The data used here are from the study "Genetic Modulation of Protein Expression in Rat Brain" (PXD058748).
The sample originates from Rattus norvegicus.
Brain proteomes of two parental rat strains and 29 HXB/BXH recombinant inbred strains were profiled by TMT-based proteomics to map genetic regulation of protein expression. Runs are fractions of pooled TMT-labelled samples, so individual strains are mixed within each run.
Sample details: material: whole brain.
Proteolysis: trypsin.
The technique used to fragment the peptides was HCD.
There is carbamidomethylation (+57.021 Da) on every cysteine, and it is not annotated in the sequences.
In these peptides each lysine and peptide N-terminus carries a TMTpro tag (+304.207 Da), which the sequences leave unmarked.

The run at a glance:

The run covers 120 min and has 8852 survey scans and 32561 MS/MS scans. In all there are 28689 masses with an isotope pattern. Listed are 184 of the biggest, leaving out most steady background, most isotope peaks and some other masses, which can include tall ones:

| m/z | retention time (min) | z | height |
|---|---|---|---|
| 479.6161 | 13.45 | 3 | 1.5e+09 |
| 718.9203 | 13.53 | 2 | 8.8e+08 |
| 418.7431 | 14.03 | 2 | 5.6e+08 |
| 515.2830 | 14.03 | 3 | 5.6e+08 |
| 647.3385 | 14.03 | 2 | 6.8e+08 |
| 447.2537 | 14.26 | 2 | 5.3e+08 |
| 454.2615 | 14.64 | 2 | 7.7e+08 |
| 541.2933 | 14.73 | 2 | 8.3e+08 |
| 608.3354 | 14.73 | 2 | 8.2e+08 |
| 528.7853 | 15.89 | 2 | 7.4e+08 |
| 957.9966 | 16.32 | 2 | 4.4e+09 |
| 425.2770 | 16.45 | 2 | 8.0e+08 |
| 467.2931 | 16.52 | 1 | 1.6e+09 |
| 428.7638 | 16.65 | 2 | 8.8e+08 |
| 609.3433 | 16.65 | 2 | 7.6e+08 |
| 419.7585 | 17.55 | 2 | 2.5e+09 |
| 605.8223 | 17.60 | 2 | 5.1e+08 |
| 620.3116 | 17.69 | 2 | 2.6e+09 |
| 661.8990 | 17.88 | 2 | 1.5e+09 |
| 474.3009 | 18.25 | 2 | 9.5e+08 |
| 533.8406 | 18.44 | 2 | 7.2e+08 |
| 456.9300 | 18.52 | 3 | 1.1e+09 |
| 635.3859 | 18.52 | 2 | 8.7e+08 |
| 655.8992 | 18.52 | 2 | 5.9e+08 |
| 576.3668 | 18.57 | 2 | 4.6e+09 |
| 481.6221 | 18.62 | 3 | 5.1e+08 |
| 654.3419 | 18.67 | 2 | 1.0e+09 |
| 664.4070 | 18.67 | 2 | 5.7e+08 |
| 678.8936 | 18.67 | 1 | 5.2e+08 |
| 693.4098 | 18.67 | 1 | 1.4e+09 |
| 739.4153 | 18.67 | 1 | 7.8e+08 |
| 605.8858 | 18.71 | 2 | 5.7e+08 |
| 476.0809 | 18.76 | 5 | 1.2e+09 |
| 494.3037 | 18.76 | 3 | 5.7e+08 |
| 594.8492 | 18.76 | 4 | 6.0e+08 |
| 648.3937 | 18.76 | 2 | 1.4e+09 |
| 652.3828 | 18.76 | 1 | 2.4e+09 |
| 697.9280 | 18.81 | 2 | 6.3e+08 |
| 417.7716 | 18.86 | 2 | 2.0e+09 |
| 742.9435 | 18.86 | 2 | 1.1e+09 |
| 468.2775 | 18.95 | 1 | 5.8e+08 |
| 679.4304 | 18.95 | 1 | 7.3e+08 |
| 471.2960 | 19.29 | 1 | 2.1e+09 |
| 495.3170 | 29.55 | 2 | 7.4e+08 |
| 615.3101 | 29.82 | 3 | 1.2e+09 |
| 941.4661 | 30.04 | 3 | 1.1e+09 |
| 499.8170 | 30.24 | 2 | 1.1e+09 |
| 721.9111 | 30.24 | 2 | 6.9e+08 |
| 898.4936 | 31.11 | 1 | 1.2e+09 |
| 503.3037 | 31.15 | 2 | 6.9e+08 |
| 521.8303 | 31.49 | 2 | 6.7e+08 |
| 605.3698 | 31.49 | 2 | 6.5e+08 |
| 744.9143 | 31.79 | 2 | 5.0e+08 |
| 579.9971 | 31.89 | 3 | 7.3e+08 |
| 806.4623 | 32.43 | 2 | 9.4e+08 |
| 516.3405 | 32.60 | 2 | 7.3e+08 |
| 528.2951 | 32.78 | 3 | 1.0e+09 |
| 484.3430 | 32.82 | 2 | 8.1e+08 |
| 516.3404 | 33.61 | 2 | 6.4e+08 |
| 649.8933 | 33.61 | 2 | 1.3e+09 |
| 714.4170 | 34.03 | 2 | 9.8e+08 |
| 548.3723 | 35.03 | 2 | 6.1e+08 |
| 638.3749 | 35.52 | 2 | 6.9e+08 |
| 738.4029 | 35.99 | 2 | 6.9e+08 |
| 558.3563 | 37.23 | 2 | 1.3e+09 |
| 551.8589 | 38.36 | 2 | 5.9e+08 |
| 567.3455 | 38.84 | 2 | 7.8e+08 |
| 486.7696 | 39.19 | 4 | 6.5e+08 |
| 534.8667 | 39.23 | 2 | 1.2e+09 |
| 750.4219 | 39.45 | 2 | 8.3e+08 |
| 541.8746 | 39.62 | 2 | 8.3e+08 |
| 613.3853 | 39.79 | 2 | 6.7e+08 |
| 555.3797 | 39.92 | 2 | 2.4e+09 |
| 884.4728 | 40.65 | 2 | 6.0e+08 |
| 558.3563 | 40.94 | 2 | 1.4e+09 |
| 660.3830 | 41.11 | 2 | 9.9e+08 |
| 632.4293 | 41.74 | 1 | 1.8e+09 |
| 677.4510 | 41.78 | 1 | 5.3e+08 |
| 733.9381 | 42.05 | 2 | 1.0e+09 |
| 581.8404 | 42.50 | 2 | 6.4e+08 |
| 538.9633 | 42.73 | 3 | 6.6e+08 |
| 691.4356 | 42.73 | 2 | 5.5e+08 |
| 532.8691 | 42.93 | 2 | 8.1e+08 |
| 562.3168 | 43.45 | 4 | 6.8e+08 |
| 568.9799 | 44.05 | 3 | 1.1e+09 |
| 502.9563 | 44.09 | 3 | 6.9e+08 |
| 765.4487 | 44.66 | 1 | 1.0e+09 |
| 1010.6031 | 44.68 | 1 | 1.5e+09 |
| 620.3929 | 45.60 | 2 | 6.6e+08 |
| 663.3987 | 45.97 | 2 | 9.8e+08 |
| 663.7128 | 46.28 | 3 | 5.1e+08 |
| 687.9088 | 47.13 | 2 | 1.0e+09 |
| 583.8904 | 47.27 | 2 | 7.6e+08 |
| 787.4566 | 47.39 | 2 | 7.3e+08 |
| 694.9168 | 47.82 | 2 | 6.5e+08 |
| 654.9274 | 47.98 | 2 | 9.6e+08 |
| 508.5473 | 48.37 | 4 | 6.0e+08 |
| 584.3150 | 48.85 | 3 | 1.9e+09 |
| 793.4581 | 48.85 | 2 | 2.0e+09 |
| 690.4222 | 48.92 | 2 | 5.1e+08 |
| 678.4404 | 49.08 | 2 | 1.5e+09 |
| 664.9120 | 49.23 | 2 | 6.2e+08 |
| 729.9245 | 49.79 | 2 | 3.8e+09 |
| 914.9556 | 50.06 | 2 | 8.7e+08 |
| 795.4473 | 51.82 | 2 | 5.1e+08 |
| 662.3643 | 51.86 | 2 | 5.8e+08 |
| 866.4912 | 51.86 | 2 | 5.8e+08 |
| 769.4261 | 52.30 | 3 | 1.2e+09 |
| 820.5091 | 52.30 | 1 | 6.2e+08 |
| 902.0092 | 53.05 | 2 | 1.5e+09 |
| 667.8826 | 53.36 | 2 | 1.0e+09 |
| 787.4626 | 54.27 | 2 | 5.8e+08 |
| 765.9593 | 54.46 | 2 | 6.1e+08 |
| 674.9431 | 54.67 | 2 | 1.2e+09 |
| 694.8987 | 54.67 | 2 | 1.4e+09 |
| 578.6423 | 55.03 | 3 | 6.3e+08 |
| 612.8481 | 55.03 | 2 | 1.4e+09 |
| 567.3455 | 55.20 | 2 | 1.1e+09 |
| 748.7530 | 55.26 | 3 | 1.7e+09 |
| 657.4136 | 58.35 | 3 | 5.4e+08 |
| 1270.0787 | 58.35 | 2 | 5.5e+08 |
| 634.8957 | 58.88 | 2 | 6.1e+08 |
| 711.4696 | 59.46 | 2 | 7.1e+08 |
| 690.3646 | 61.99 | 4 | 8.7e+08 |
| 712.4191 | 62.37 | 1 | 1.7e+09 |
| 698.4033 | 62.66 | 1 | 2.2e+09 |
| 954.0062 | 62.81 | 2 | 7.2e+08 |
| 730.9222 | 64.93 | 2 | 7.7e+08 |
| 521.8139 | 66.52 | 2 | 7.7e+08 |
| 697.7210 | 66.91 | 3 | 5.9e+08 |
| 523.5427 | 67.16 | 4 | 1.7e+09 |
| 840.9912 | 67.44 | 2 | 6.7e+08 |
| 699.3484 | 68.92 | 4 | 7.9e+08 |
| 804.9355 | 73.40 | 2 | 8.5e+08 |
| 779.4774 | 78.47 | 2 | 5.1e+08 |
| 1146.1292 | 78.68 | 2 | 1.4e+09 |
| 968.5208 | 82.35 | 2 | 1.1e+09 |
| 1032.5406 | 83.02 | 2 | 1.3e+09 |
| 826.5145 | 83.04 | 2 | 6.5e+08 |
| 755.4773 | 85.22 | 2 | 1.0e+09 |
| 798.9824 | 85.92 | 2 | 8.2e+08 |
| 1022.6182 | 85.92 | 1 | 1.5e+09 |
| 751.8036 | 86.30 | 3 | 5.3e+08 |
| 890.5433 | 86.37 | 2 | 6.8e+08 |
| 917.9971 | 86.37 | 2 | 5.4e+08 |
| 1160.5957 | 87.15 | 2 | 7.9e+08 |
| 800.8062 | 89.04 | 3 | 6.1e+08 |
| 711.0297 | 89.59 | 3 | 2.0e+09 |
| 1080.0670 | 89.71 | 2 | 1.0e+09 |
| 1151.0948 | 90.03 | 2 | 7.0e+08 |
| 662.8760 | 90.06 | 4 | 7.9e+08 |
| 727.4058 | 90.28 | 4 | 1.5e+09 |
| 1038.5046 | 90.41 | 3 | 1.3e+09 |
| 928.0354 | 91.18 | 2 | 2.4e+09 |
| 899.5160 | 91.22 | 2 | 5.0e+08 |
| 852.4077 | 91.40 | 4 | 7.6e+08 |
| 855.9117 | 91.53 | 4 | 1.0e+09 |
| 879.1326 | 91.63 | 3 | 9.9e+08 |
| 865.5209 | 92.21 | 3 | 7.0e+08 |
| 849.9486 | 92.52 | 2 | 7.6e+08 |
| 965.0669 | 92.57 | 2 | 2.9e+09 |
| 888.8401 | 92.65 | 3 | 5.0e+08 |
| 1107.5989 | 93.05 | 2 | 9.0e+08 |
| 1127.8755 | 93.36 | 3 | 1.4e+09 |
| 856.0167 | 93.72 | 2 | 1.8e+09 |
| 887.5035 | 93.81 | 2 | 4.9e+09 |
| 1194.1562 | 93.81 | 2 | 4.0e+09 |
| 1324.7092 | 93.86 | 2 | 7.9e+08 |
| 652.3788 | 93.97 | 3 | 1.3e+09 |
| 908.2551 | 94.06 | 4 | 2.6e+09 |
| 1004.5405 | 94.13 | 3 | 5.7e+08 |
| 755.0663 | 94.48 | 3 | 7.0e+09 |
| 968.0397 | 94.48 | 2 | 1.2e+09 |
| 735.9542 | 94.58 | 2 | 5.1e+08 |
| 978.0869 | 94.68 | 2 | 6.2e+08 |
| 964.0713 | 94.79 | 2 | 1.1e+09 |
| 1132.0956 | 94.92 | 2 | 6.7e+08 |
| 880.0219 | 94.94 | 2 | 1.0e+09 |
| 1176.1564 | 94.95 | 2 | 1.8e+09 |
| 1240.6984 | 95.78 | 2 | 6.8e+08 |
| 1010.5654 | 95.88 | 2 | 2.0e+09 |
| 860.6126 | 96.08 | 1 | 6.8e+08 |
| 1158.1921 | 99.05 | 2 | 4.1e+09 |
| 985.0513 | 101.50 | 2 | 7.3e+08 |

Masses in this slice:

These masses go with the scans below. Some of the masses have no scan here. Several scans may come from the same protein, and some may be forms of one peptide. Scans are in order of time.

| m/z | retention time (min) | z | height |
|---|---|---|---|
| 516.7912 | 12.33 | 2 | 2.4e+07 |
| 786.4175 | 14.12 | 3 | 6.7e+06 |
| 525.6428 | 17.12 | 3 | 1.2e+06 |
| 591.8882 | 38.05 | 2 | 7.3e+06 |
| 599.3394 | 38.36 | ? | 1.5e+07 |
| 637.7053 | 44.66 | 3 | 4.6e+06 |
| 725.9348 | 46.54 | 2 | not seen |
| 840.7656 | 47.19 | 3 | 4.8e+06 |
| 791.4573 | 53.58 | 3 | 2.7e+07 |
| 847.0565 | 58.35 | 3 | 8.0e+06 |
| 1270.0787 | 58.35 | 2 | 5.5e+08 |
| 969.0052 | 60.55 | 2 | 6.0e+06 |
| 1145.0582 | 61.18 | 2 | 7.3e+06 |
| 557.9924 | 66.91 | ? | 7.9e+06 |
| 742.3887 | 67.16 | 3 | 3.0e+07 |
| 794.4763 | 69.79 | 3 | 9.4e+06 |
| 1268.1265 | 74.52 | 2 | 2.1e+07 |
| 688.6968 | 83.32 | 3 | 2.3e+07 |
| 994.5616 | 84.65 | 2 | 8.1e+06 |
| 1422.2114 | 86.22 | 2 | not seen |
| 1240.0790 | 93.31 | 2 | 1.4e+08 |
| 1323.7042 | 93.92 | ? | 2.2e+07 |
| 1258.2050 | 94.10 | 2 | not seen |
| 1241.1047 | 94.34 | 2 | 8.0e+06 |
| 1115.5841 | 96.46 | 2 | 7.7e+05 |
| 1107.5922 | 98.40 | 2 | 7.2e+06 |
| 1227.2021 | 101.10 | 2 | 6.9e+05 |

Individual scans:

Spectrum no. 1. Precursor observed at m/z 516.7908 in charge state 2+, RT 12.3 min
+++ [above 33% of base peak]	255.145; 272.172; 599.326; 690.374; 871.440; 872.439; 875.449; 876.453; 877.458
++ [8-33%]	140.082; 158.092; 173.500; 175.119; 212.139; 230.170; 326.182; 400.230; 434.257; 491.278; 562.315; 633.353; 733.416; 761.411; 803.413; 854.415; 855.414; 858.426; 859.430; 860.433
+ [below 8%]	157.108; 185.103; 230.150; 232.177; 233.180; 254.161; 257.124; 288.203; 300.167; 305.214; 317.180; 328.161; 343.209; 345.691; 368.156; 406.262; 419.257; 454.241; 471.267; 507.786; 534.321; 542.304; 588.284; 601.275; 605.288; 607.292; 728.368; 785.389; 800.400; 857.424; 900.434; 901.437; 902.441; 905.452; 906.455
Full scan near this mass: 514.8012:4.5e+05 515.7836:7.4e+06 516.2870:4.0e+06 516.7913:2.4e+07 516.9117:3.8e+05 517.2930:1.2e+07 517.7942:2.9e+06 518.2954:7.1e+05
Best candidate: EGAAGAPR, confident, 99%
Source protein: Adaptin ear-binding coat-associated protein 2 (Necap2, Q6P756)
Peak assignments:
175.12  y1
272.17  y2
343.21  y3
400.23  y4
471.27  y5
542.30  y6
599.33  y7
300.17  y7++
434.26  b1
491.28  b2
562.32  b3
633.35  b4
690.37  b5
761.41  b6
157.11  y1-H2O
158.09  y1-NH3
254.16  y2-H2O
255.15  y2-NH3
326.18  y3-NH3
454.24  y5-NH3
406.26  a1
534.32  a3
733.42  a6
507.79  parent-H2O++
257.12  internal-GAAG
305.21  cleaved tag

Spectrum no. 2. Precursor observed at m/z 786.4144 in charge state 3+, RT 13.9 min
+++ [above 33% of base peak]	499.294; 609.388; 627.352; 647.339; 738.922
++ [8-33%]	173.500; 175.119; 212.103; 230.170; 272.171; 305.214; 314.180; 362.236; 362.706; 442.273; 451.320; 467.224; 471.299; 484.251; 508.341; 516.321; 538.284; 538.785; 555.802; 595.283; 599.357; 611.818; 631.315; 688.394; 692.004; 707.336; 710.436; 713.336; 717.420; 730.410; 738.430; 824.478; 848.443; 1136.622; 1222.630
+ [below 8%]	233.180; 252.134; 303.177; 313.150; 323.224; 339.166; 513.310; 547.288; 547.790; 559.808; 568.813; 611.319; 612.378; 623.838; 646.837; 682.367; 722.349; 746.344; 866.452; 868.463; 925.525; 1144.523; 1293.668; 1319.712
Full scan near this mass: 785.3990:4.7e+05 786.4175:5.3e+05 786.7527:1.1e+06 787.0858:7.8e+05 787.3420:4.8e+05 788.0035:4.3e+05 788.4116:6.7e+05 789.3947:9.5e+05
Best candidate: GHQPPGSQQPNTNTTGK, probable, 90%
Source protein: ubiquitinyl hydrolase 1 (Usp31, D3ZU27)
Peak assignments:
451.32  y1
508.34  y2
609.39  y3
710.44  y4
824.48  y5
925.53  y6
1136.62  y8
568.81  y8++
362.24  b1
499.29  b2
627.35  b3
314.18  b3++
362.71  b4++
547.29  b8++
611.32  b9++
559.81  y8-H2O++
623.84  y9-H2O++
538.28  b8-H2O++
471.30  a2
599.36  a3
212.10  internal-PN
252.13  internal-PPG
313.15  internal-PNT
339.17  internal-PPGS
467.22  internal-PPGSQ
595.28  internal-PPGSQQ
305.21  cleaved tag
547.79  b8++ isotope

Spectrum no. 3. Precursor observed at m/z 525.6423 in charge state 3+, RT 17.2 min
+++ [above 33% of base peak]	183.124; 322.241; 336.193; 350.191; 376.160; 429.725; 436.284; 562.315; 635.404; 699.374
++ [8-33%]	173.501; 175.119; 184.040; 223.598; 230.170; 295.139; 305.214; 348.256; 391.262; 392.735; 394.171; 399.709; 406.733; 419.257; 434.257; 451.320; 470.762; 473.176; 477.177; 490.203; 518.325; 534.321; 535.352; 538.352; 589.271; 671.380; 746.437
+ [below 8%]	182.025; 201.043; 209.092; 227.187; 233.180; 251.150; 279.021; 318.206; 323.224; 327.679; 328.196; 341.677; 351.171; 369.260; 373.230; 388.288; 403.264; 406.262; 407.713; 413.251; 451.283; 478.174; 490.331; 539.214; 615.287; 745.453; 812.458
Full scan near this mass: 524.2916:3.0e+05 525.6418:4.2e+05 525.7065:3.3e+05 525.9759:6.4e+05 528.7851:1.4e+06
Best candidate: EQHLQPSK, confident, 99%
Source protein: Semaphorin-4A (Sema4a, A6J676)
Peak assignments:
451.32  y1
538.35  y2
635.40  y3
318.21  y3++
434.26  b1
562.32  b2
699.37  b3
350.19  b3++
812.46  b4
406.73  b4++
470.76  b5++
745.45  y4-H2O
746.44  y4-NH3
373.23  y4-H2O++
341.68  b3-NH3++
406.26  a1
534.32  a2
671.38  a3
251.15  internal-HL
305.21  cleaved tag

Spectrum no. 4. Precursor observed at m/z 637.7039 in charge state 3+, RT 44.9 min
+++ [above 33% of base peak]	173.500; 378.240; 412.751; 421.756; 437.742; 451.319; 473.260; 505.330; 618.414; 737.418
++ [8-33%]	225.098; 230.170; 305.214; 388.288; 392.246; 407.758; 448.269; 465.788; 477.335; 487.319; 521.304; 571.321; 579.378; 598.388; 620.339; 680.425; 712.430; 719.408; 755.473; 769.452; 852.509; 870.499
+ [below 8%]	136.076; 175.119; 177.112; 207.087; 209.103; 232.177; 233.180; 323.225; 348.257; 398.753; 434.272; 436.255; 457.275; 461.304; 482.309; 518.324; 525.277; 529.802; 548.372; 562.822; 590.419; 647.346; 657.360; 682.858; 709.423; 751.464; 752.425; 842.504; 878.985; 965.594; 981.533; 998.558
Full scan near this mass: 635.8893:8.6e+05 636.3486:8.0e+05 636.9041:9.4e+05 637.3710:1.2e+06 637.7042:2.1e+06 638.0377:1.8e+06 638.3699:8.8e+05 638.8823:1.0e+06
Best candidate: SIIHSAQTGNFK, confident, 99%
Source protein: ATP synthase F(0) complex subunit g, mitochondrial (Atp5mg, Q6PDU7)
Peak assignments:
451.32  y1
598.39  y2
712.43  y3
769.45  y4
870.50  y5
998.56  y6
647.35  y9++
392.25  b1
505.33  b2
618.41  b3
755.47  b4
378.24  b4++
842.50  b5
421.76  b5++
457.28  b6++
521.30  b7++
657.36  b10++
752.43  y4-NH3
981.53  y6-NH3
487.32  b2-H2O
412.75  b5-H2O++
448.27  b6-H2O++
562.82  b8-H2O++
477.34  a2
590.42  a3
207.09  internal-HS-H2O
225.10  internal-HS
305.21  cleaved tag

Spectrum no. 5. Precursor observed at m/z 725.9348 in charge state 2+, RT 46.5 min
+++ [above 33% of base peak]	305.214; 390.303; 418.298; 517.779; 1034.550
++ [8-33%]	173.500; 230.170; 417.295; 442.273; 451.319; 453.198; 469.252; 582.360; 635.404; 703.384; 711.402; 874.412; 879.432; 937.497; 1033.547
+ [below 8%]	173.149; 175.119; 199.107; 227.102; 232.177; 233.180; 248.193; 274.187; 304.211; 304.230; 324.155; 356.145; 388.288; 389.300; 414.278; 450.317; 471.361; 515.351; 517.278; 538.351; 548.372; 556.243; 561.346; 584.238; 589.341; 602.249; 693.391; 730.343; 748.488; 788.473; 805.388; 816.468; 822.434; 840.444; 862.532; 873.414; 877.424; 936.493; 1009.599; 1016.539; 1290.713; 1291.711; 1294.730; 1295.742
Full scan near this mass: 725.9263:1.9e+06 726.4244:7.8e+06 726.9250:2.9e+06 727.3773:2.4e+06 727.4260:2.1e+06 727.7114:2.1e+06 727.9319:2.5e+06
Best candidate: HFNLPSK, probable, 90%
Source protein: TBC1 domain family member 24 (Tbc1d24, A0A0G2K5B0)
Peak assignments:
451.32  y1
538.35  y2
635.40  y3
748.49  y4
862.53  y5
1009.60  y6
442.27  b1
589.34  b2
703.38  b3
816.47  b4
414.28  a1
561.35  a2
788.47  a4
305.21  cleaved tag

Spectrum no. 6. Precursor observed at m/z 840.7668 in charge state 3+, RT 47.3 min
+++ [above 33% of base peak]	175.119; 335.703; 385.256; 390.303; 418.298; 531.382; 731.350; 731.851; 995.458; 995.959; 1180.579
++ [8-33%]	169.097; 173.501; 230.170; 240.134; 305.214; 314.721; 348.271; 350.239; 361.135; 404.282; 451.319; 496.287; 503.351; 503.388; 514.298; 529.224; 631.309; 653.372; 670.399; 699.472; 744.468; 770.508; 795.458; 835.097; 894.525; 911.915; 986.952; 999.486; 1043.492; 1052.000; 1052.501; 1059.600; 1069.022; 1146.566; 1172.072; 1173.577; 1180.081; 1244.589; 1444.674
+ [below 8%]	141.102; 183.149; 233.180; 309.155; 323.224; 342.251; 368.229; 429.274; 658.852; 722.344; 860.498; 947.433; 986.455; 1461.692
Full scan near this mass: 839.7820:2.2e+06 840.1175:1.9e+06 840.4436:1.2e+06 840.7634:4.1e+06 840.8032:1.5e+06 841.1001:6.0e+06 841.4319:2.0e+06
Best candidate: LLPAASSDAESGTGSSDREPLR, probable, 90%
Source protein: Microtubule crosslinking factor 1 (Mtcl1, A0A8I6AVZ7)
Peak assignments:
175.12  y1
385.26  y3
514.30  y4
670.40  y5
335.70  y5++
631.31  y12++
1461.69  y14
731.35  y14++
995.46  y20++
1052.00  y21++
418.30  b1
531.38  b2
699.47  b4
770.51  b5
1059.60  b8
368.23  y3-NH3
496.29  y4-H2O
653.37  y5-NH3
999.49  y9-NH3
1244.59  y12-NH3
1444.67  y14-NH3
722.34  y14-H2O++
986.46  y20-H2O++
986.95  y20-NH3++
1043.49  y21-NH3++
390.30  a1
503.39  a2
835.10  parent-NH3+++
141.10  internal-PA-CO
169.10  internal-PA
240.13  internal-PAA
361.14  internal-ASSD
529.22  internal-PAASSD
305.21  cleaved tag
731.85  y14++ isotope
995.96  y20++ isotope

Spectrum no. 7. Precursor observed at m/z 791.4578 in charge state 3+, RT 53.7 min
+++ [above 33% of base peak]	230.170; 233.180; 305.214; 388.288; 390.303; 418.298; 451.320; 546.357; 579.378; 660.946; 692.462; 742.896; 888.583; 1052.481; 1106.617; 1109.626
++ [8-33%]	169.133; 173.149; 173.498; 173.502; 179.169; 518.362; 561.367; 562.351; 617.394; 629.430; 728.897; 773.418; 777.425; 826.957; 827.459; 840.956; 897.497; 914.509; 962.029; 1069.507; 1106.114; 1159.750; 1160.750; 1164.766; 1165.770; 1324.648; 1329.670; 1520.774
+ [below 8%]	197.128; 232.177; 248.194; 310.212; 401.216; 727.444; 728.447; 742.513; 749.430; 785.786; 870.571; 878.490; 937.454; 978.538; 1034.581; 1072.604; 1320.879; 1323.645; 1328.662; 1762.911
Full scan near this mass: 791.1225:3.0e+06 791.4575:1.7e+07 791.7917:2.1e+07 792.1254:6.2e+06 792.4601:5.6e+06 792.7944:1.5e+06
Best candidate: LQACCDKPVLQK, confident, 99%
Source protein: Albumin (Alb, P02770)
Peak assignments:
451.32  y1
579.38  y2
692.46  y3
888.58  y5
1320.88  y6
660.95  y6++
878.49  y9++
418.30  b1
546.36  b2
617.39  b3
777.43  b4
937.45  b5
1052.48  b6
742.90  b7++
840.96  b9++
897.50  b10++
561.37  y2-H2O
562.35  y2-NH3
390.30  a1
518.36  a2
749.43  a4
785.79  parent-NH3+++
169.13  internal-PV-CO
197.13  internal-PV
310.21  internal-PVL
629.43  internal-KPV
742.51  internal-KPVL
305.21  cleaved tag

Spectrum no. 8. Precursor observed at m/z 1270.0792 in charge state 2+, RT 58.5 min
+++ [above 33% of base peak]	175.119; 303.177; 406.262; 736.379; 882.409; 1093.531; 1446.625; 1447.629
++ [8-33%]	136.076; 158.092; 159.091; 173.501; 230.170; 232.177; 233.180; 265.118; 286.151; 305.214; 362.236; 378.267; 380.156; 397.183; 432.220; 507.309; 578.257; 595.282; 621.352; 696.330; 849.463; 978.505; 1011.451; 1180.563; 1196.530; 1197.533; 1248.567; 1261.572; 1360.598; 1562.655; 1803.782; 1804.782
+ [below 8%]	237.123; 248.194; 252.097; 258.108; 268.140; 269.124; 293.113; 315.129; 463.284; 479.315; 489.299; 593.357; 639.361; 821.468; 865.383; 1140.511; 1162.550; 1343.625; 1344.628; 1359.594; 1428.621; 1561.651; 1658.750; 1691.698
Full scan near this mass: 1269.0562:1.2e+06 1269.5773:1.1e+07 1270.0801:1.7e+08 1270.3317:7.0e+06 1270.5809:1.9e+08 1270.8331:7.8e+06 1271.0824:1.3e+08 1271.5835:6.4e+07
Best candidate: TTNDLEDSYGQEWTYEQR, confident, 99%
Source protein: Sodium/potassium-transporting ATPase subunit alpha-2 (Atp1a2, P06686)
Peak assignments:
175.12  y1
303.18  y2
432.22  y3
595.28  y4
696.33  y5
882.41  y6
1011.45  y7
1196.53  y9
1359.59  y10
1446.63  y11
1561.65  y12
1803.78  y14
406.26  b1
507.31  b2
621.35  b3
736.38  b4
849.46  b5
978.51  b6
1093.53  b7
1180.56  b8
1343.63  b9
158.09  y1-NH3
286.15  y2-NH3
578.26  y4-NH3
865.38  y6-NH3
1428.62  y11-H2O
489.30  b2-H2O
1162.55  b8-H2O
378.27  a1
479.32  a2
593.36  a3
821.47  a5
1261.57  parent-NH3++
237.12  internal-TY-CO
258.11  internal-QE
265.12  internal-TY
293.11  internal-YE
315.13  internal-GQE
136.08  imm. Y
159.09  imm. W
305.21  cleaved tag
1197.53  y9 isotope
1344.63  b9 isotope
1447.63  y11 isotope
1562.66  y12 isotope

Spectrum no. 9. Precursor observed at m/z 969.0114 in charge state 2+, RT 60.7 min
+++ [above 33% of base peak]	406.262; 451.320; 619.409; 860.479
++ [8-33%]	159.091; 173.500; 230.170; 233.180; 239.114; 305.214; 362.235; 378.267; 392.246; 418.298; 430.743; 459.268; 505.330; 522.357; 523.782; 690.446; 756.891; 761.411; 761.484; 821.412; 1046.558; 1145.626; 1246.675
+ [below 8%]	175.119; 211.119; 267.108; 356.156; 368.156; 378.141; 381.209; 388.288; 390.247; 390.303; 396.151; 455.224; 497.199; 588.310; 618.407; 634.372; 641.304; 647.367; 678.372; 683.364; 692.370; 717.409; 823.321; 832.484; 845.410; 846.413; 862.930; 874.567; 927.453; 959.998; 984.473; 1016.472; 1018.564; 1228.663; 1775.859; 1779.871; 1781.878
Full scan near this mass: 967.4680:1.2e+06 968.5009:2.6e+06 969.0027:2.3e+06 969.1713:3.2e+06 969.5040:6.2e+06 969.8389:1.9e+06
Best candidate: LSPDAPDWNDAK, probable, 90%
Source protein: FYVE, RhoGEF and PH domain-containing protein 4 (Fgd4, O88387)
Peak assignments:
451.32  y1
522.36  y2
418.30  b1
505.33  b2
717.41  b4
390.30  a1
159.09  imm. W
305.21  cleaved tag
Likely interfering peptide: TPSGNVWVTHEEM(ox)ENLAAPAK, charge 3, m/z 969.17; its peaks: y3 619.41, b4 647.37, y4 690.45, b5 761.41, y5 761.48, b6 860.48, y6 874.57, b7 1046.56, b8 1145.63, b9 1246.68

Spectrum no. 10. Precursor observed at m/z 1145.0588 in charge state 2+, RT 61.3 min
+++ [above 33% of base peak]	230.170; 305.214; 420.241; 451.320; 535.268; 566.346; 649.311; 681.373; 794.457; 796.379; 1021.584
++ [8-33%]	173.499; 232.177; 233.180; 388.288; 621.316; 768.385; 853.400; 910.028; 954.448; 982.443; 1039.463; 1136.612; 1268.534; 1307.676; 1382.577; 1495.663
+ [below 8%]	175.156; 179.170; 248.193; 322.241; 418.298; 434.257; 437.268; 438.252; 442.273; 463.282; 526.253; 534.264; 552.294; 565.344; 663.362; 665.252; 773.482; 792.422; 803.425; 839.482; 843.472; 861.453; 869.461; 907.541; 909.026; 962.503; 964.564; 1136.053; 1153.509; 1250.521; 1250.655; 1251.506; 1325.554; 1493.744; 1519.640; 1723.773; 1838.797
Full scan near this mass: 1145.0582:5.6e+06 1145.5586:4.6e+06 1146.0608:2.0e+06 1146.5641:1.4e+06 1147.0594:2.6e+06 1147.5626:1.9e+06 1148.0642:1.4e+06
Best candidate: DDNFGEGNDGGILDDK, confident, 99%
Source protein: RAD21 homolog (S. pombe) (Rad21, A0A8I6ANZ0)
Peak assignments:
451.32  y1
566.35  y2
681.37  y3
794.46  y4
907.54  y5
964.56  y6
1021.58  y7
1136.61  y8
1250.66  y9
1307.68  y10
1493.74  y12
420.24  b1
535.27  b2
649.31  b3
796.38  b4
853.40  b5
982.44  b6
1039.46  b7
1153.51  b8
1268.53  b9
1325.55  b10
1382.58  b11
1495.66  b12
1723.77  b14
1838.80  b15
663.36  y3-H2O
1250.52  b9-H2O
1251.51  b9-NH3
621.32  a3
768.39  a4
954.45  a6
1136.05  parent-H2O++
305.21  cleaved tag

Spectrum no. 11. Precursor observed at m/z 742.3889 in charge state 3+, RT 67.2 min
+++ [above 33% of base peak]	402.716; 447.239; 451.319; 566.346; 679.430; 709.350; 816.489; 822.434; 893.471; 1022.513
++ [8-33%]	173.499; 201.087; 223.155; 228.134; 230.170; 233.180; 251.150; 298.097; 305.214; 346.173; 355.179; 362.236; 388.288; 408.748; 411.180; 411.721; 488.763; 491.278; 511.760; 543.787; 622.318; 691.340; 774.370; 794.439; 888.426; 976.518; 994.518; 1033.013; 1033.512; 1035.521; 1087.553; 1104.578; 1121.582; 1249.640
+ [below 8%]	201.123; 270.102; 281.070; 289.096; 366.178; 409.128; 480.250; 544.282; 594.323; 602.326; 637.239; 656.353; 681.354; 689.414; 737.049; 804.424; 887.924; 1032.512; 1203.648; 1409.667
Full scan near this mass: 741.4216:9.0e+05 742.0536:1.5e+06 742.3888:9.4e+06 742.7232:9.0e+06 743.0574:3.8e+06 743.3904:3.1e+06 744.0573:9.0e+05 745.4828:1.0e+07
Best candidate: GEMSLAEVQCHLDK, confident, 99%
Source protein: Inositol 1,4,5-trisphosphate-gated calcium channel ITPR1 (Itpr1, P29994)
Peak assignments:
451.32  y1
566.35  y2
679.43  y3
816.49  y4
408.75  y4++
976.52  y5
488.76  y5++
1104.58  y6
1203.65  y7
602.33  y7++
362.24  b1
491.28  b2
622.32  b3
709.35  b4
822.43  b5
893.47  b6
1022.51  b7
1121.58  b8
1249.64  b9
1409.67  b10
887.92  b13++
480.25  y5-NH3++
1087.55  y6-NH3
543.79  y6-H2O++
544.28  y6-NH3++
691.34  b4-H2O
804.42  b5-H2O
594.32  a3
681.35  a4
794.44  a5
994.52  a7
201.09  internal-AE
201.12  internal-SL
223.16  internal-HL-CO
228.13  internal-VQ
251.15  internal-HL
270.10  internal-CH-CO
289.10  internal-QC
298.10  internal-CH
366.18  internal-HLD
411.18  internal-CHL
305.21  cleaved tag
888.43  b13++ isotope

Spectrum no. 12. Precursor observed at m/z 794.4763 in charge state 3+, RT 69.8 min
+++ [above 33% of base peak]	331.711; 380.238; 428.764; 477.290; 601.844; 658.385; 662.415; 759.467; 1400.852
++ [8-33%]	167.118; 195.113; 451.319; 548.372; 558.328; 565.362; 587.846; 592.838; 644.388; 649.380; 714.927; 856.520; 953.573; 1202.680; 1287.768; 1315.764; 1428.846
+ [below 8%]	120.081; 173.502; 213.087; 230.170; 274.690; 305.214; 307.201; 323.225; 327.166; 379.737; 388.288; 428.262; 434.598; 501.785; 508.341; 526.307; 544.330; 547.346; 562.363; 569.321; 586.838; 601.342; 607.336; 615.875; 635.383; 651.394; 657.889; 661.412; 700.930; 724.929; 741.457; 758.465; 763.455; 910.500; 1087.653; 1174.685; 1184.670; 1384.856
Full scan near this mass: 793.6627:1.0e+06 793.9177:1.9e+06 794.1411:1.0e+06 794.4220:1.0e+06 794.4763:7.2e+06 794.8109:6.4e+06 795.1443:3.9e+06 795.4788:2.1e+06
Best candidate: TRPASAGGLSLLPPPPGGK, confident, 99%
Source protein: Adaptin ear-binding coat-associated protein 2 (Necap2, Q6P756)
Peak assignments:
451.32  y1
508.34  y2
565.36  y3
662.42  y4
331.71  y4++
759.47  y5
380.24  y5++
856.52  y6
428.76  y6++
953.57  y7
477.29  y7++
562.36  b2
501.79  b8++
558.33  b9++
1202.68  b10
601.84  b10++
1315.76  b11
658.39  b11++
1428.85  b12
714.93  b12++
763.46  b13++
1184.67  b10-H2O
592.84  b10-H2O++
649.38  b11-H2O++
1174.69  a10
1287.77  a11
1400.85  a12
167.12  internal-PP-CO
195.11  internal-PP
327.17  internal-PASA
305.21  cleaved tag

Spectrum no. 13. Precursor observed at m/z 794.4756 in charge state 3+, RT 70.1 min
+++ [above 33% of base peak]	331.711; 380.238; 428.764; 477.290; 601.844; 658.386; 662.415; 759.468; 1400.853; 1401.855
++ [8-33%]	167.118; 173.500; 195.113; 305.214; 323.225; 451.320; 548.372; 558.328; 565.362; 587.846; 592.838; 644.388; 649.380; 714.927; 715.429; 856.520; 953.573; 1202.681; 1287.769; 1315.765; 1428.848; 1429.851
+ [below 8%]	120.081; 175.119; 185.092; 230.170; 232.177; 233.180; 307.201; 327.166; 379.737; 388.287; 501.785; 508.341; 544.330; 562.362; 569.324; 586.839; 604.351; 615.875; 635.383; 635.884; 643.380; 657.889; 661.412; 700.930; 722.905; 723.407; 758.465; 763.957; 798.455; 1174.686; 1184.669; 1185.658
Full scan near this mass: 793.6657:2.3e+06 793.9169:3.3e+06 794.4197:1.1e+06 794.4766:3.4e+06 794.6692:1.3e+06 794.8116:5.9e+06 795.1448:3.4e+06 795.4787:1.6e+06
The same precursor as scan 12 and at about the same time. Recurring here: that scan's y4, y4++, y5, y5++, y6, y6++, y7 and y7++.
Best candidate: TRPASAGGLSLLPPPPGGK, confident, 99%
Source protein: Adaptin ear-binding coat-associated protein 2 (Necap2, Q6P756)
Peak assignments:
451.32  y1
508.34  y2
565.36  y3
662.42  y4
331.71  y4++
759.47  y5
380.24  y5++
856.52  y6
428.76  y6++
953.57  y7
477.29  y7++
562.36  b2
501.79  b8++
558.33  b9++
1202.68  b10
601.84  b10++
1315.77  b11
658.39  b11++
1428.85  b12
714.93  b12++
1184.67  b10-H2O
1185.66  b10-NH3
592.84  b10-H2O++
649.38  b11-H2O++
1174.69  a10
1287.77  a11
1400.85  a12
167.12  internal-PP-CO
195.11  internal-PP
327.17  internal-PASA
305.21  cleaved tag
715.43  b12++ isotope
1401.86  a12 isotope
1429.85  b12 isotope

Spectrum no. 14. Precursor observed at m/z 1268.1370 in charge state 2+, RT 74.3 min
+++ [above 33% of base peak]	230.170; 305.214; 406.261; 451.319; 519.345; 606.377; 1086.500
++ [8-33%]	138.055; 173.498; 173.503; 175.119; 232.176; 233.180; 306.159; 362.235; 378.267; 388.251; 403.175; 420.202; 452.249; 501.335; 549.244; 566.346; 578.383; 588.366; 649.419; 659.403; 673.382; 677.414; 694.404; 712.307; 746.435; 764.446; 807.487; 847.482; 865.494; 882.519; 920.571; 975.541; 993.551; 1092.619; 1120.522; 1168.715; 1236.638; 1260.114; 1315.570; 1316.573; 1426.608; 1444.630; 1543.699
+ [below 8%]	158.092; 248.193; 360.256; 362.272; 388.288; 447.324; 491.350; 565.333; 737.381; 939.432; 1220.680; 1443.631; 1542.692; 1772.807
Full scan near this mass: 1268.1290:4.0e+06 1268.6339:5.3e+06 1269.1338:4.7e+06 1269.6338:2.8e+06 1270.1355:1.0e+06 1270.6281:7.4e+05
Best candidate: TISASTQVQGGDFNLYENMR, probable, 90%
Source protein: Dihydropyrimidinase-related protein 5 (Dpysl5, Q9JHU0)
Peak assignments:
175.12  y1
306.16  y2
420.20  y3
549.24  y4
712.31  y5
939.43  y7
1086.50  y8
1315.57  y11
1443.63  y12
1542.69  y13
406.26  b1
519.35  b2
606.38  b3
677.41  b4
764.45  b5
865.49  b6
993.55  b7
1092.62  b8
1220.68  b9
158.09  y1-NH3
403.18  y3-NH3
1426.61  y12-NH3
501.34  b2-H2O
588.37  b3-H2O
659.40  b4-H2O
746.44  b5-H2O
847.48  b6-H2O
975.54  b7-H2O
378.27  a1
491.35  a2
578.38  a3
649.42  a4
305.21  cleaved tag
1316.57  y11 isotope
1444.63  y12 isotope
1543.70  y13 isotope

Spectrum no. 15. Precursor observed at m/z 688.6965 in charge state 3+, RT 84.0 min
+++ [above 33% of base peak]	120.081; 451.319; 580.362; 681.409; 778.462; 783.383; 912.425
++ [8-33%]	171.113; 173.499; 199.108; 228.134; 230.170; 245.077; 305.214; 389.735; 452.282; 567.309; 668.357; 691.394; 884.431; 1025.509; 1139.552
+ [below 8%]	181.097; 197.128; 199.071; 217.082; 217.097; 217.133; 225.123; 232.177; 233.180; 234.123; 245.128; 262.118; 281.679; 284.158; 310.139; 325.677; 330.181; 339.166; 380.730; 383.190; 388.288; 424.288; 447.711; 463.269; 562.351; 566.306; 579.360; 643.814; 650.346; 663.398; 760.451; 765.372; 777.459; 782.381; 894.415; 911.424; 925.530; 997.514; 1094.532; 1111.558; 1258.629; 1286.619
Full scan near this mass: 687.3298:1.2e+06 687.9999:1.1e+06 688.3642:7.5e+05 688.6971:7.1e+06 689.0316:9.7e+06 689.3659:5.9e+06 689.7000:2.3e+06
Best candidate: FDTDELNFPTEK, confident, 99%
Source protein: Sodium/potassium-transporting ATPase subunit alpha-2 (Atp1a2, P06686)
Peak assignments:
451.32  y1
580.36  y2
681.41  y3
778.46  y4
389.74  y4++
925.53  y5
463.27  y5++
452.28  b1
567.31  b2
668.36  b3
783.38  b4
912.43  b5
1025.51  b6
1139.55  b7
1286.62  b8
562.35  y2-H2O
281.68  y2-H2O++
663.40  y3-H2O
760.45  y4-H2O
380.73  y4-H2O++
650.35  b3-H2O
765.37  b4-H2O
894.42  b5-H2O
424.29  a1
884.43  a5
997.51  a6
1111.56  a7
1258.63  a8
171.11  internal-PT-CO
181.10  internal-PT-H2O
199.07  internal-DT-H2O
199.11  internal-PT
217.08  internal-DT
217.13  internal-FP-CO
228.13  internal-LN
234.12  internal-NF-CO
245.08  internal-DE
245.13  internal-FP
262.12  internal-NF
120.08  imm. F
305.21  cleaved tag

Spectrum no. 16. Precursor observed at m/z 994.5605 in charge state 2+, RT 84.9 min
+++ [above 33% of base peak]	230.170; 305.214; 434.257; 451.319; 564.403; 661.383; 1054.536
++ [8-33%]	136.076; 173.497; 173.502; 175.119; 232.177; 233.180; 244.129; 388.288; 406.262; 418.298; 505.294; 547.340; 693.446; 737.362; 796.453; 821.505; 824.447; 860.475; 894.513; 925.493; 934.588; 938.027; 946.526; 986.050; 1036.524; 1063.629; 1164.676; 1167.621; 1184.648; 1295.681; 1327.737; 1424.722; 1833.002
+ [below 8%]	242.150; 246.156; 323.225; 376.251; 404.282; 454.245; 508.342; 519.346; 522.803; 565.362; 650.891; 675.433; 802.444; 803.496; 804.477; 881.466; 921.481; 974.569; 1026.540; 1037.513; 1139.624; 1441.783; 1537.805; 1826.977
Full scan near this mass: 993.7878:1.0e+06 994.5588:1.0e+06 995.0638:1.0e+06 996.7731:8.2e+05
Best candidate: ELNYTELQELK, confident, 99%
Source protein: TBC1 domain family member 24 (Tbc1d24, A0A0G2K5B0)
Peak assignments:
451.32  y1
564.40  y2
693.45  y3
821.51  y4
934.59  y5
1063.63  y6
1164.68  y7
1327.74  y8
1441.78  y9
434.26  b1
547.34  b2
661.38  b3
824.45  b4
925.49  b5
1054.54  b6
1167.62  b7
1295.68  b8
1424.72  b9
1537.81  b10
675.43  y3-H2O
803.50  y4-H2O
804.48  y4-NH3
1036.52  b6-H2O
1037.51  b6-NH3
406.26  a1
519.35  a2
796.45  a4
1026.54  a6
1139.62  a7
986.05  parent-NH3++
242.15  internal-LQ
136.08  imm. Y
305.21  cleaved tag

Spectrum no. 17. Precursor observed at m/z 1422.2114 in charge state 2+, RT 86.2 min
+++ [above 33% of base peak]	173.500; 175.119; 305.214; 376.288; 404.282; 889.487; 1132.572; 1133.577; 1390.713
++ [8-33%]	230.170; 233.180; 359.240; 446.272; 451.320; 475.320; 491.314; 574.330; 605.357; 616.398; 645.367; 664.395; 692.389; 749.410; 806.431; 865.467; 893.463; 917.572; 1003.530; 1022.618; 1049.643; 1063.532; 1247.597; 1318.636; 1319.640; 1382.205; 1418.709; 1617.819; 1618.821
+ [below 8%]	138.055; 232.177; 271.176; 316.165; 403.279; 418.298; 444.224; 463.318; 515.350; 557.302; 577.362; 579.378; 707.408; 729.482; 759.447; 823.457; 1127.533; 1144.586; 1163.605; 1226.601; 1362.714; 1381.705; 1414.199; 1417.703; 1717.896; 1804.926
Best candidate: VSNSGGSM(ox)SVSLVADENPFAQSALR, confident, 99%
Source protein: Gelsolin (Gsn, Q68FP1)
Peak assignments:
175.12  y1
359.24  y3
446.27  y4
574.33  y5
645.37  y6
889.49  y8
1003.53  y9
1132.57  y10
1247.60  y11
1318.64  y12
1417.70  y13
1617.82  y15
404.28  b1
491.31  b2
605.36  b3
692.39  b4
749.41  b5
806.43  b6
893.46  b7
1127.53  b9
1226.60  b10
271.18  y2-NH3
557.30  y5-NH3
1063.53  b9-CH4SO
1362.71  b12-CH4SO
376.29  a1
463.32  a2
577.36  a3
664.40  a4
865.47  a7
316.17  internal-PFA
444.22  internal-PFAQ
305.21  cleaved tag
1133.58  y10 isotope
1319.64  y12 isotope
1418.71  y13 isotope
1618.82  y15 isotope

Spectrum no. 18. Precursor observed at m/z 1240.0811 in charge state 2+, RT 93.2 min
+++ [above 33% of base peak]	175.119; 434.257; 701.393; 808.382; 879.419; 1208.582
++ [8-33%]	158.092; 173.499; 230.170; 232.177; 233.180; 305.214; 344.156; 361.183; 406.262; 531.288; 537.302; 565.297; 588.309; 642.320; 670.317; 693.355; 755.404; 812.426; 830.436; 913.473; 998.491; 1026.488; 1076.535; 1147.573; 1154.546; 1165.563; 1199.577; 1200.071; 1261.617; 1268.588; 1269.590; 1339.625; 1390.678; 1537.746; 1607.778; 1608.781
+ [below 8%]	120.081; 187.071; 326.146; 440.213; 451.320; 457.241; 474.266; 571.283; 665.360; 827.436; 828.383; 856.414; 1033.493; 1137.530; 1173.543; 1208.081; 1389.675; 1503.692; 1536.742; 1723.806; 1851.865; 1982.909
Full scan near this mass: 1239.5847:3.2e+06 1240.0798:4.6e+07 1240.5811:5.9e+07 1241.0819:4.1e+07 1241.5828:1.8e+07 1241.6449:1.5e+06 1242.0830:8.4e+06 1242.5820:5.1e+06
Best candidate: EMQDAFQNAYM(ox)ELGGLGER, confident, 99%
Source protein: Sodium/potassium-transporting ATPase subunit alpha-2 (Atp1a2, P06686)
Peak assignments:
175.12  y1
361.18  y3
474.27  y4
531.29  y5
588.31  y6
701.39  y7
830.44  y8
434.26  b1
565.30  b2
693.36  b3
808.38  b4
879.42  b5
1026.49  b6
1154.55  b7
1268.59  b8
1339.63  b9
158.09  y1-NH3
344.16  y3-NH3
457.24  y4-NH3
571.28  y6-NH3
812.43  y8-H2O
913.47  y9-CH4SO
1076.54  y10-CH4SO
1147.57  y11-CH4SO
1261.62  y12-CH4SO
1389.68  y13-CH4SO
1536.74  y14-CH4SO
1607.78  y15-CH4SO
406.26  a1
537.30  a2
665.36  a3
998.49  a6
1208.08  parent-CH4SO++
187.07  internal-DA
120.08  imm. F
305.21  cleaved tag
1269.59  b8 isotope
1390.68  y13-CH4SO isotope
1608.78  y15-CH4SO isotope

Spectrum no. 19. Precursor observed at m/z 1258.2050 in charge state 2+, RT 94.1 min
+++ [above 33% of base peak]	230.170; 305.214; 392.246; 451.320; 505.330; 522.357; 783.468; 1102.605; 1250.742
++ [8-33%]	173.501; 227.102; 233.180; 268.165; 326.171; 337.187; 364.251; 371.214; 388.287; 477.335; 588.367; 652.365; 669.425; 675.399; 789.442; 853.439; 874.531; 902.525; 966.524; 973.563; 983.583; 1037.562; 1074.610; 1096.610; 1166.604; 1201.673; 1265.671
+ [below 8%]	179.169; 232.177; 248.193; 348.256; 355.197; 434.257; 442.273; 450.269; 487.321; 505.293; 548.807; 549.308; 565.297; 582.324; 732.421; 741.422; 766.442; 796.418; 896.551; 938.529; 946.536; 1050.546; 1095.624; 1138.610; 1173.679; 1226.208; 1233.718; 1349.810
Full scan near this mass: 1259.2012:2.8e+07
Best candidate: SLM(ox)SGGLAEVPGLSINFAK, confident, 99%
Source protein: Peroxisomal multifunctional enzyme type 2 (Hsd17b4, P97852)
Peak assignments:
451.32  y1
522.36  y2
669.43  y3
783.47  y4
896.55  y5
983.58  y6
1250.74  y9
1349.81  y10
392.25  b1
505.33  b2
652.37  b3
796.42  b5
853.44  b6
966.52  b7
1037.56  b8
1166.60  b9
1265.67  b10
766.44  y4-NH3
1233.72  y9-NH3
487.32  b2-H2O
588.37  b3-CH4SO
675.40  b4-CH4SO
732.42  b5-CH4SO
789.44  b6-CH4SO
902.53  b7-CH4SO
973.56  b8-CH4SO
1102.61  b9-CH4SO
1201.67  b10-CH4SO
364.25  a1
477.34  a2
938.53  a7
1138.61  a9
1226.21  parent-CH4SO++
268.17  internal-PGL
326.17  internal-EVP
355.20  internal-PGLS
582.32  internal-PGLSIN
305.21  cleaved tag

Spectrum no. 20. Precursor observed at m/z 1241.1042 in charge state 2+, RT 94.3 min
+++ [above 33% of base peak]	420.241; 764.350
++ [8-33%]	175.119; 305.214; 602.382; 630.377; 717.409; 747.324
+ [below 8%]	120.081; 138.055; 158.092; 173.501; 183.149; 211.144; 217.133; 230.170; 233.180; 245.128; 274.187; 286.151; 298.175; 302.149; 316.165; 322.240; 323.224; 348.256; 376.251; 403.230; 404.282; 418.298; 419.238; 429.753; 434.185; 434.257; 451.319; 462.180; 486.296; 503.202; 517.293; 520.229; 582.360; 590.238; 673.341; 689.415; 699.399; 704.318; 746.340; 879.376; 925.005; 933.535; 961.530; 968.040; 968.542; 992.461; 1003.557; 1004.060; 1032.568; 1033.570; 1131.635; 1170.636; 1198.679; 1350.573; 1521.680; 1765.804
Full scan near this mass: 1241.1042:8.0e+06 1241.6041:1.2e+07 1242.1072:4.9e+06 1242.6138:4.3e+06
Best candidate: DPLSPFAVGGEDLDPFGCQR, confident, 99%
Source protein: Proteasome inhibitor PI31 subunit (Psmf1, Q5XIU5)
Peak assignments:
175.12  y1
520.23  y4
764.35  y6
879.38  y7
992.46  y8
1350.57  y12
420.24  b1
517.29  b2
630.38  b3
717.41  b4
961.53  b6
1032.57  b7
1131.64  b8
158.09  y1-NH3
286.15  y2-NH3
503.20  y4-NH3
747.32  y6-NH3
699.40  b4-H2O
1170.64  b9-H2O
602.38  a3
689.42  a4
933.54  a6
183.15  internal-PL-CO
211.14  internal-PL
217.13  internal-PF-CO
245.13  internal-PF
298.18  internal-PLS
302.15  internal-PFG
316.17  internal-PFA
462.18  internal-PFGC
590.24  internal-PFGCQ
120.08  imm. F
305.21  cleaved tag
1033.57  b7 isotope

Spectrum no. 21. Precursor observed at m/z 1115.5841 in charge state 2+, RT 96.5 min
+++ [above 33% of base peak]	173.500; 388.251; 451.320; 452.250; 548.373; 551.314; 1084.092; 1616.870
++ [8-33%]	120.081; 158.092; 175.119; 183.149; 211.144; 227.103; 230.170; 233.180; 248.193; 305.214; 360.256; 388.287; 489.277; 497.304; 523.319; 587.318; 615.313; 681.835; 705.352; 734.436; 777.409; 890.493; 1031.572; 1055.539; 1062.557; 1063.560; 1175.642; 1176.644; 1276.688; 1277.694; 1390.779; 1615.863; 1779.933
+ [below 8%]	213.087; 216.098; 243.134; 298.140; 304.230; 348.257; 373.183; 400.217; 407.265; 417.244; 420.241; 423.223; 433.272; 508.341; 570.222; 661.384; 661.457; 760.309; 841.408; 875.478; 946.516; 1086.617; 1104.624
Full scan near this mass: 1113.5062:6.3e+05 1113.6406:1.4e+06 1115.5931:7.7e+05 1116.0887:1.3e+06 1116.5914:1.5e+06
Best candidate: M(ox)YPELTLPLFSEVSQR, probable, 90%
Source protein: FRY microtubule binding protein (Fry, A0A096MKB4)
Peak assignments:
175.12  y1
489.28  y4
705.35  y6
1062.56  y9
1175.64  y10
1276.69  y11
1615.86  y14
452.25  b1
615.31  b2
841.41  b4
1055.54  b6
158.09  y1-NH3
373.18  y3-NH3
551.31  b2-CH4SO
777.41  b4-CH4SO
890.49  b5-CH4SO
1104.62  b7-CH4SO
587.32  a2
120.08  imm. F
305.21  cleaved tag
1063.56  y9 isotope
1176.64  y10 isotope
1277.69  y11 isotope

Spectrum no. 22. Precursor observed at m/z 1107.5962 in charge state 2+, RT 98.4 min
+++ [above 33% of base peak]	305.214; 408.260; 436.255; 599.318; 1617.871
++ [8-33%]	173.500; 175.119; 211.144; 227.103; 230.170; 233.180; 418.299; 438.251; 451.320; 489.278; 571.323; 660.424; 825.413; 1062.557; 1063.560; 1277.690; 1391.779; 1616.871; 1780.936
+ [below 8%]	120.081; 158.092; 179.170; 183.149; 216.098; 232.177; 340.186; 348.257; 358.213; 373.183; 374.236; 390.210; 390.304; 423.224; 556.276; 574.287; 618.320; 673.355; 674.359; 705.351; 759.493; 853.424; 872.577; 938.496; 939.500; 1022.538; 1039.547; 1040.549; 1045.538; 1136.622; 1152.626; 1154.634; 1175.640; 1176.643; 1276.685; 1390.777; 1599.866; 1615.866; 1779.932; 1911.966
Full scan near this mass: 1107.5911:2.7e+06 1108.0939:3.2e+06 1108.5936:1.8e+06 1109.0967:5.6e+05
Against scan 21, this peptide measures about 15.98 Da lighter. The peaks in common include that scan's y1, y4, y6, y9, y10, y11 and y14. Moved by the same mass: scan 21's b4 to 825.41, b6 to 1039.55.
Best candidate: MYPELTLPLFSEVSQR, confident, 99%
Source protein: FRY microtubule binding protein (Fry, A0A096MKB4)
Peak assignments:
175.12  y1
390.21  y3
489.28  y4
618.32  y5
705.35  y6
1062.56  y9
1175.64  y10
1276.69  y11
1615.87  y14
436.26  b1
599.32  b2
825.41  b4
938.50  b5
1039.55  b6
1152.63  b7
158.09  y1-NH3
373.18  y3-NH3
1045.54  y9-NH3
408.26  a1
571.32  a2
183.15  internal-LP-CO
211.14  internal-LP
216.10  internal-SQ
227.10  internal-PE
340.19  internal-PEL
358.21  internal-PLF
574.29  internal-PLFSE
673.36  internal-PLFSEV
120.08  imm. F
305.21  cleaved tag
1063.56  y9 isotope

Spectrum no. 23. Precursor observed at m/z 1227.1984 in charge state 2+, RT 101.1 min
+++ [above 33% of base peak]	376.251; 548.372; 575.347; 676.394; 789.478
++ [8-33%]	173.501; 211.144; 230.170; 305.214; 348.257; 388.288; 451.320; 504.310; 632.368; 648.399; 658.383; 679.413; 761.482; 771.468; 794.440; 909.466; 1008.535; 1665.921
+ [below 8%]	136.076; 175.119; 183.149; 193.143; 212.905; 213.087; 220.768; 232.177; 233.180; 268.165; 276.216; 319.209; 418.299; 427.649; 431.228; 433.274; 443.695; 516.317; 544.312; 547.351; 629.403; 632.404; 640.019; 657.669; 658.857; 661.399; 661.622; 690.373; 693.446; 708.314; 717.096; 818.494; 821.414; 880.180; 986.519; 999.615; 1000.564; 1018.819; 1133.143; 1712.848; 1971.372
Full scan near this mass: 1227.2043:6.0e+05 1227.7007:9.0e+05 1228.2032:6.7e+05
Best candidate: AQATIPLLGYIVDDMPK, confident, 99%
Source protein: FYVE, RhoGEF and PH domain-containing protein 4 (Fgd4, O88387)
Peak assignments:
451.32  y1
548.37  y2
679.41  y3
794.44  y4
909.47  y5
1008.54  y6
376.25  b1
504.31  b2
575.35  b3
676.39  b4
789.48  b5
999.62  b7
661.40  y3-H2O
658.38  b4-H2O
771.47  b5-H2O
348.26  a1
547.35  a3
648.40  a4
761.48  a5
183.15  internal-IP-CO
211.14  internal-IP
544.31  internal-PLLGY
136.08  imm. Y
305.21  cleaved tag

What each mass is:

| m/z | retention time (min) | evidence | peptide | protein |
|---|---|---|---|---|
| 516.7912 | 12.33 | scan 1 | EGAAGAPR | Necap2 |
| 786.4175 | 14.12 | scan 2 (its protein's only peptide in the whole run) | GHQPPGSQQPNTNTTGK | Usp31 (rests on one peptide) |
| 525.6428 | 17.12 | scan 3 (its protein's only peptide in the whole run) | EQHLQPSK | Sema4a (rests on one peptide) |
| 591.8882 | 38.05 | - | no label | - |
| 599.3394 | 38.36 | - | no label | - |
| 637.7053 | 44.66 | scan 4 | SIIHSAQTGNFK | Atp5mg |
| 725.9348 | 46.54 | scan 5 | HFNLPSK | Tbc1d24 |
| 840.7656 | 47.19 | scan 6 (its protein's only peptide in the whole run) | LLPAASSDAESGTGSSDREPLR | Mtcl1 (rests on one peptide) |
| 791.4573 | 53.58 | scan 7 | LQACCDKPVLQK | Alb |
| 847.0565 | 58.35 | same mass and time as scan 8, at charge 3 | TTNDLEDSYGQEWTYEQR | Atp1a2 |
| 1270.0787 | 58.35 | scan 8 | TTNDLEDSYGQEWTYEQR | Atp1a2 |
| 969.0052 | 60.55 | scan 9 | LSPDAPDWNDAK | Fgd4 |
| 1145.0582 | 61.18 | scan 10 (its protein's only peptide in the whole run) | DDNFGEGNDGGILDDK | Rad21 (rests on one peptide) |
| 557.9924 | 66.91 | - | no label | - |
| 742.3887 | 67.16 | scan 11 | GEMSLAEVQCHLDK | Itpr1 |
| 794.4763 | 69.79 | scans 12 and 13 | TRPASAGGLSLLPPPPGGK | Necap2 |
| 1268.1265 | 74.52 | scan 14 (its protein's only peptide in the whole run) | TISASTQVQGGDFNLYENMR | Dpysl5 (rests on one peptide) |
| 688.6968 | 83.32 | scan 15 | FDTDELNFPTEK | Atp1a2 |
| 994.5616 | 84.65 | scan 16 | ELNYTELQELK | Tbc1d24 |
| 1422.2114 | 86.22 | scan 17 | VSNSGGSM(ox)SVSLVADENPFAQSALR | Gsn |
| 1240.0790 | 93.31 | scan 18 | EMQDAFQNAYM(ox)ELGGLGER | Atp1a2 |
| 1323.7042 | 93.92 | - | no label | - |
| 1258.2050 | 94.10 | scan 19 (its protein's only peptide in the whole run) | SLM(ox)SGGLAEVPGLSINFAK | Hsd17b4 (rests on one peptide) |
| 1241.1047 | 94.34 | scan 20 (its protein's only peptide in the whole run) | DPLSPFAVGGEDLDPFGCQR | Psmf1 (rests on one peptide) |
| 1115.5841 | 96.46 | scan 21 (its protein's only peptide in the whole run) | M(ox)YPELTLPLFSEVSQR | Fry (rests on one peptide) |
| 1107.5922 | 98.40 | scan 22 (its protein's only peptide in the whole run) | MYPELTLPLFSEVSQR | Fry (rests on one peptide) |
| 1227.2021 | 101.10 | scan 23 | AQATIPLLGYIVDDMPK | Fgd4 |

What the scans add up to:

- Scans 1, 12 and 13: 2 peptides of Adaptin ear-binding coat-associated protein 2 (Necap2, Q6P756). These scans cover residues 169-195 of its 263 residues.
- Scans 5 and 16: 2 peptides of TBC1 domain family member 24 (Tbc1d24, A0A0G2K5B0). These scans cover residues 26-36 and 490-496 of its 562 residues.
- Scans 8, 15 and 18: 3 peptides of Sodium/potassium-transporting ATPase subunit alpha-2 (Atp1a2, P06686). These scans cover residues 530-548, 568-579 and 891-908 of its 1020 residues.
- Scans 9 and 23: 2 peptides of FYVE, RhoGEF and PH domain-containing protein 4 (Fgd4, O88387). These scans cover residues 366-377 and 685-701 of its 766 residues.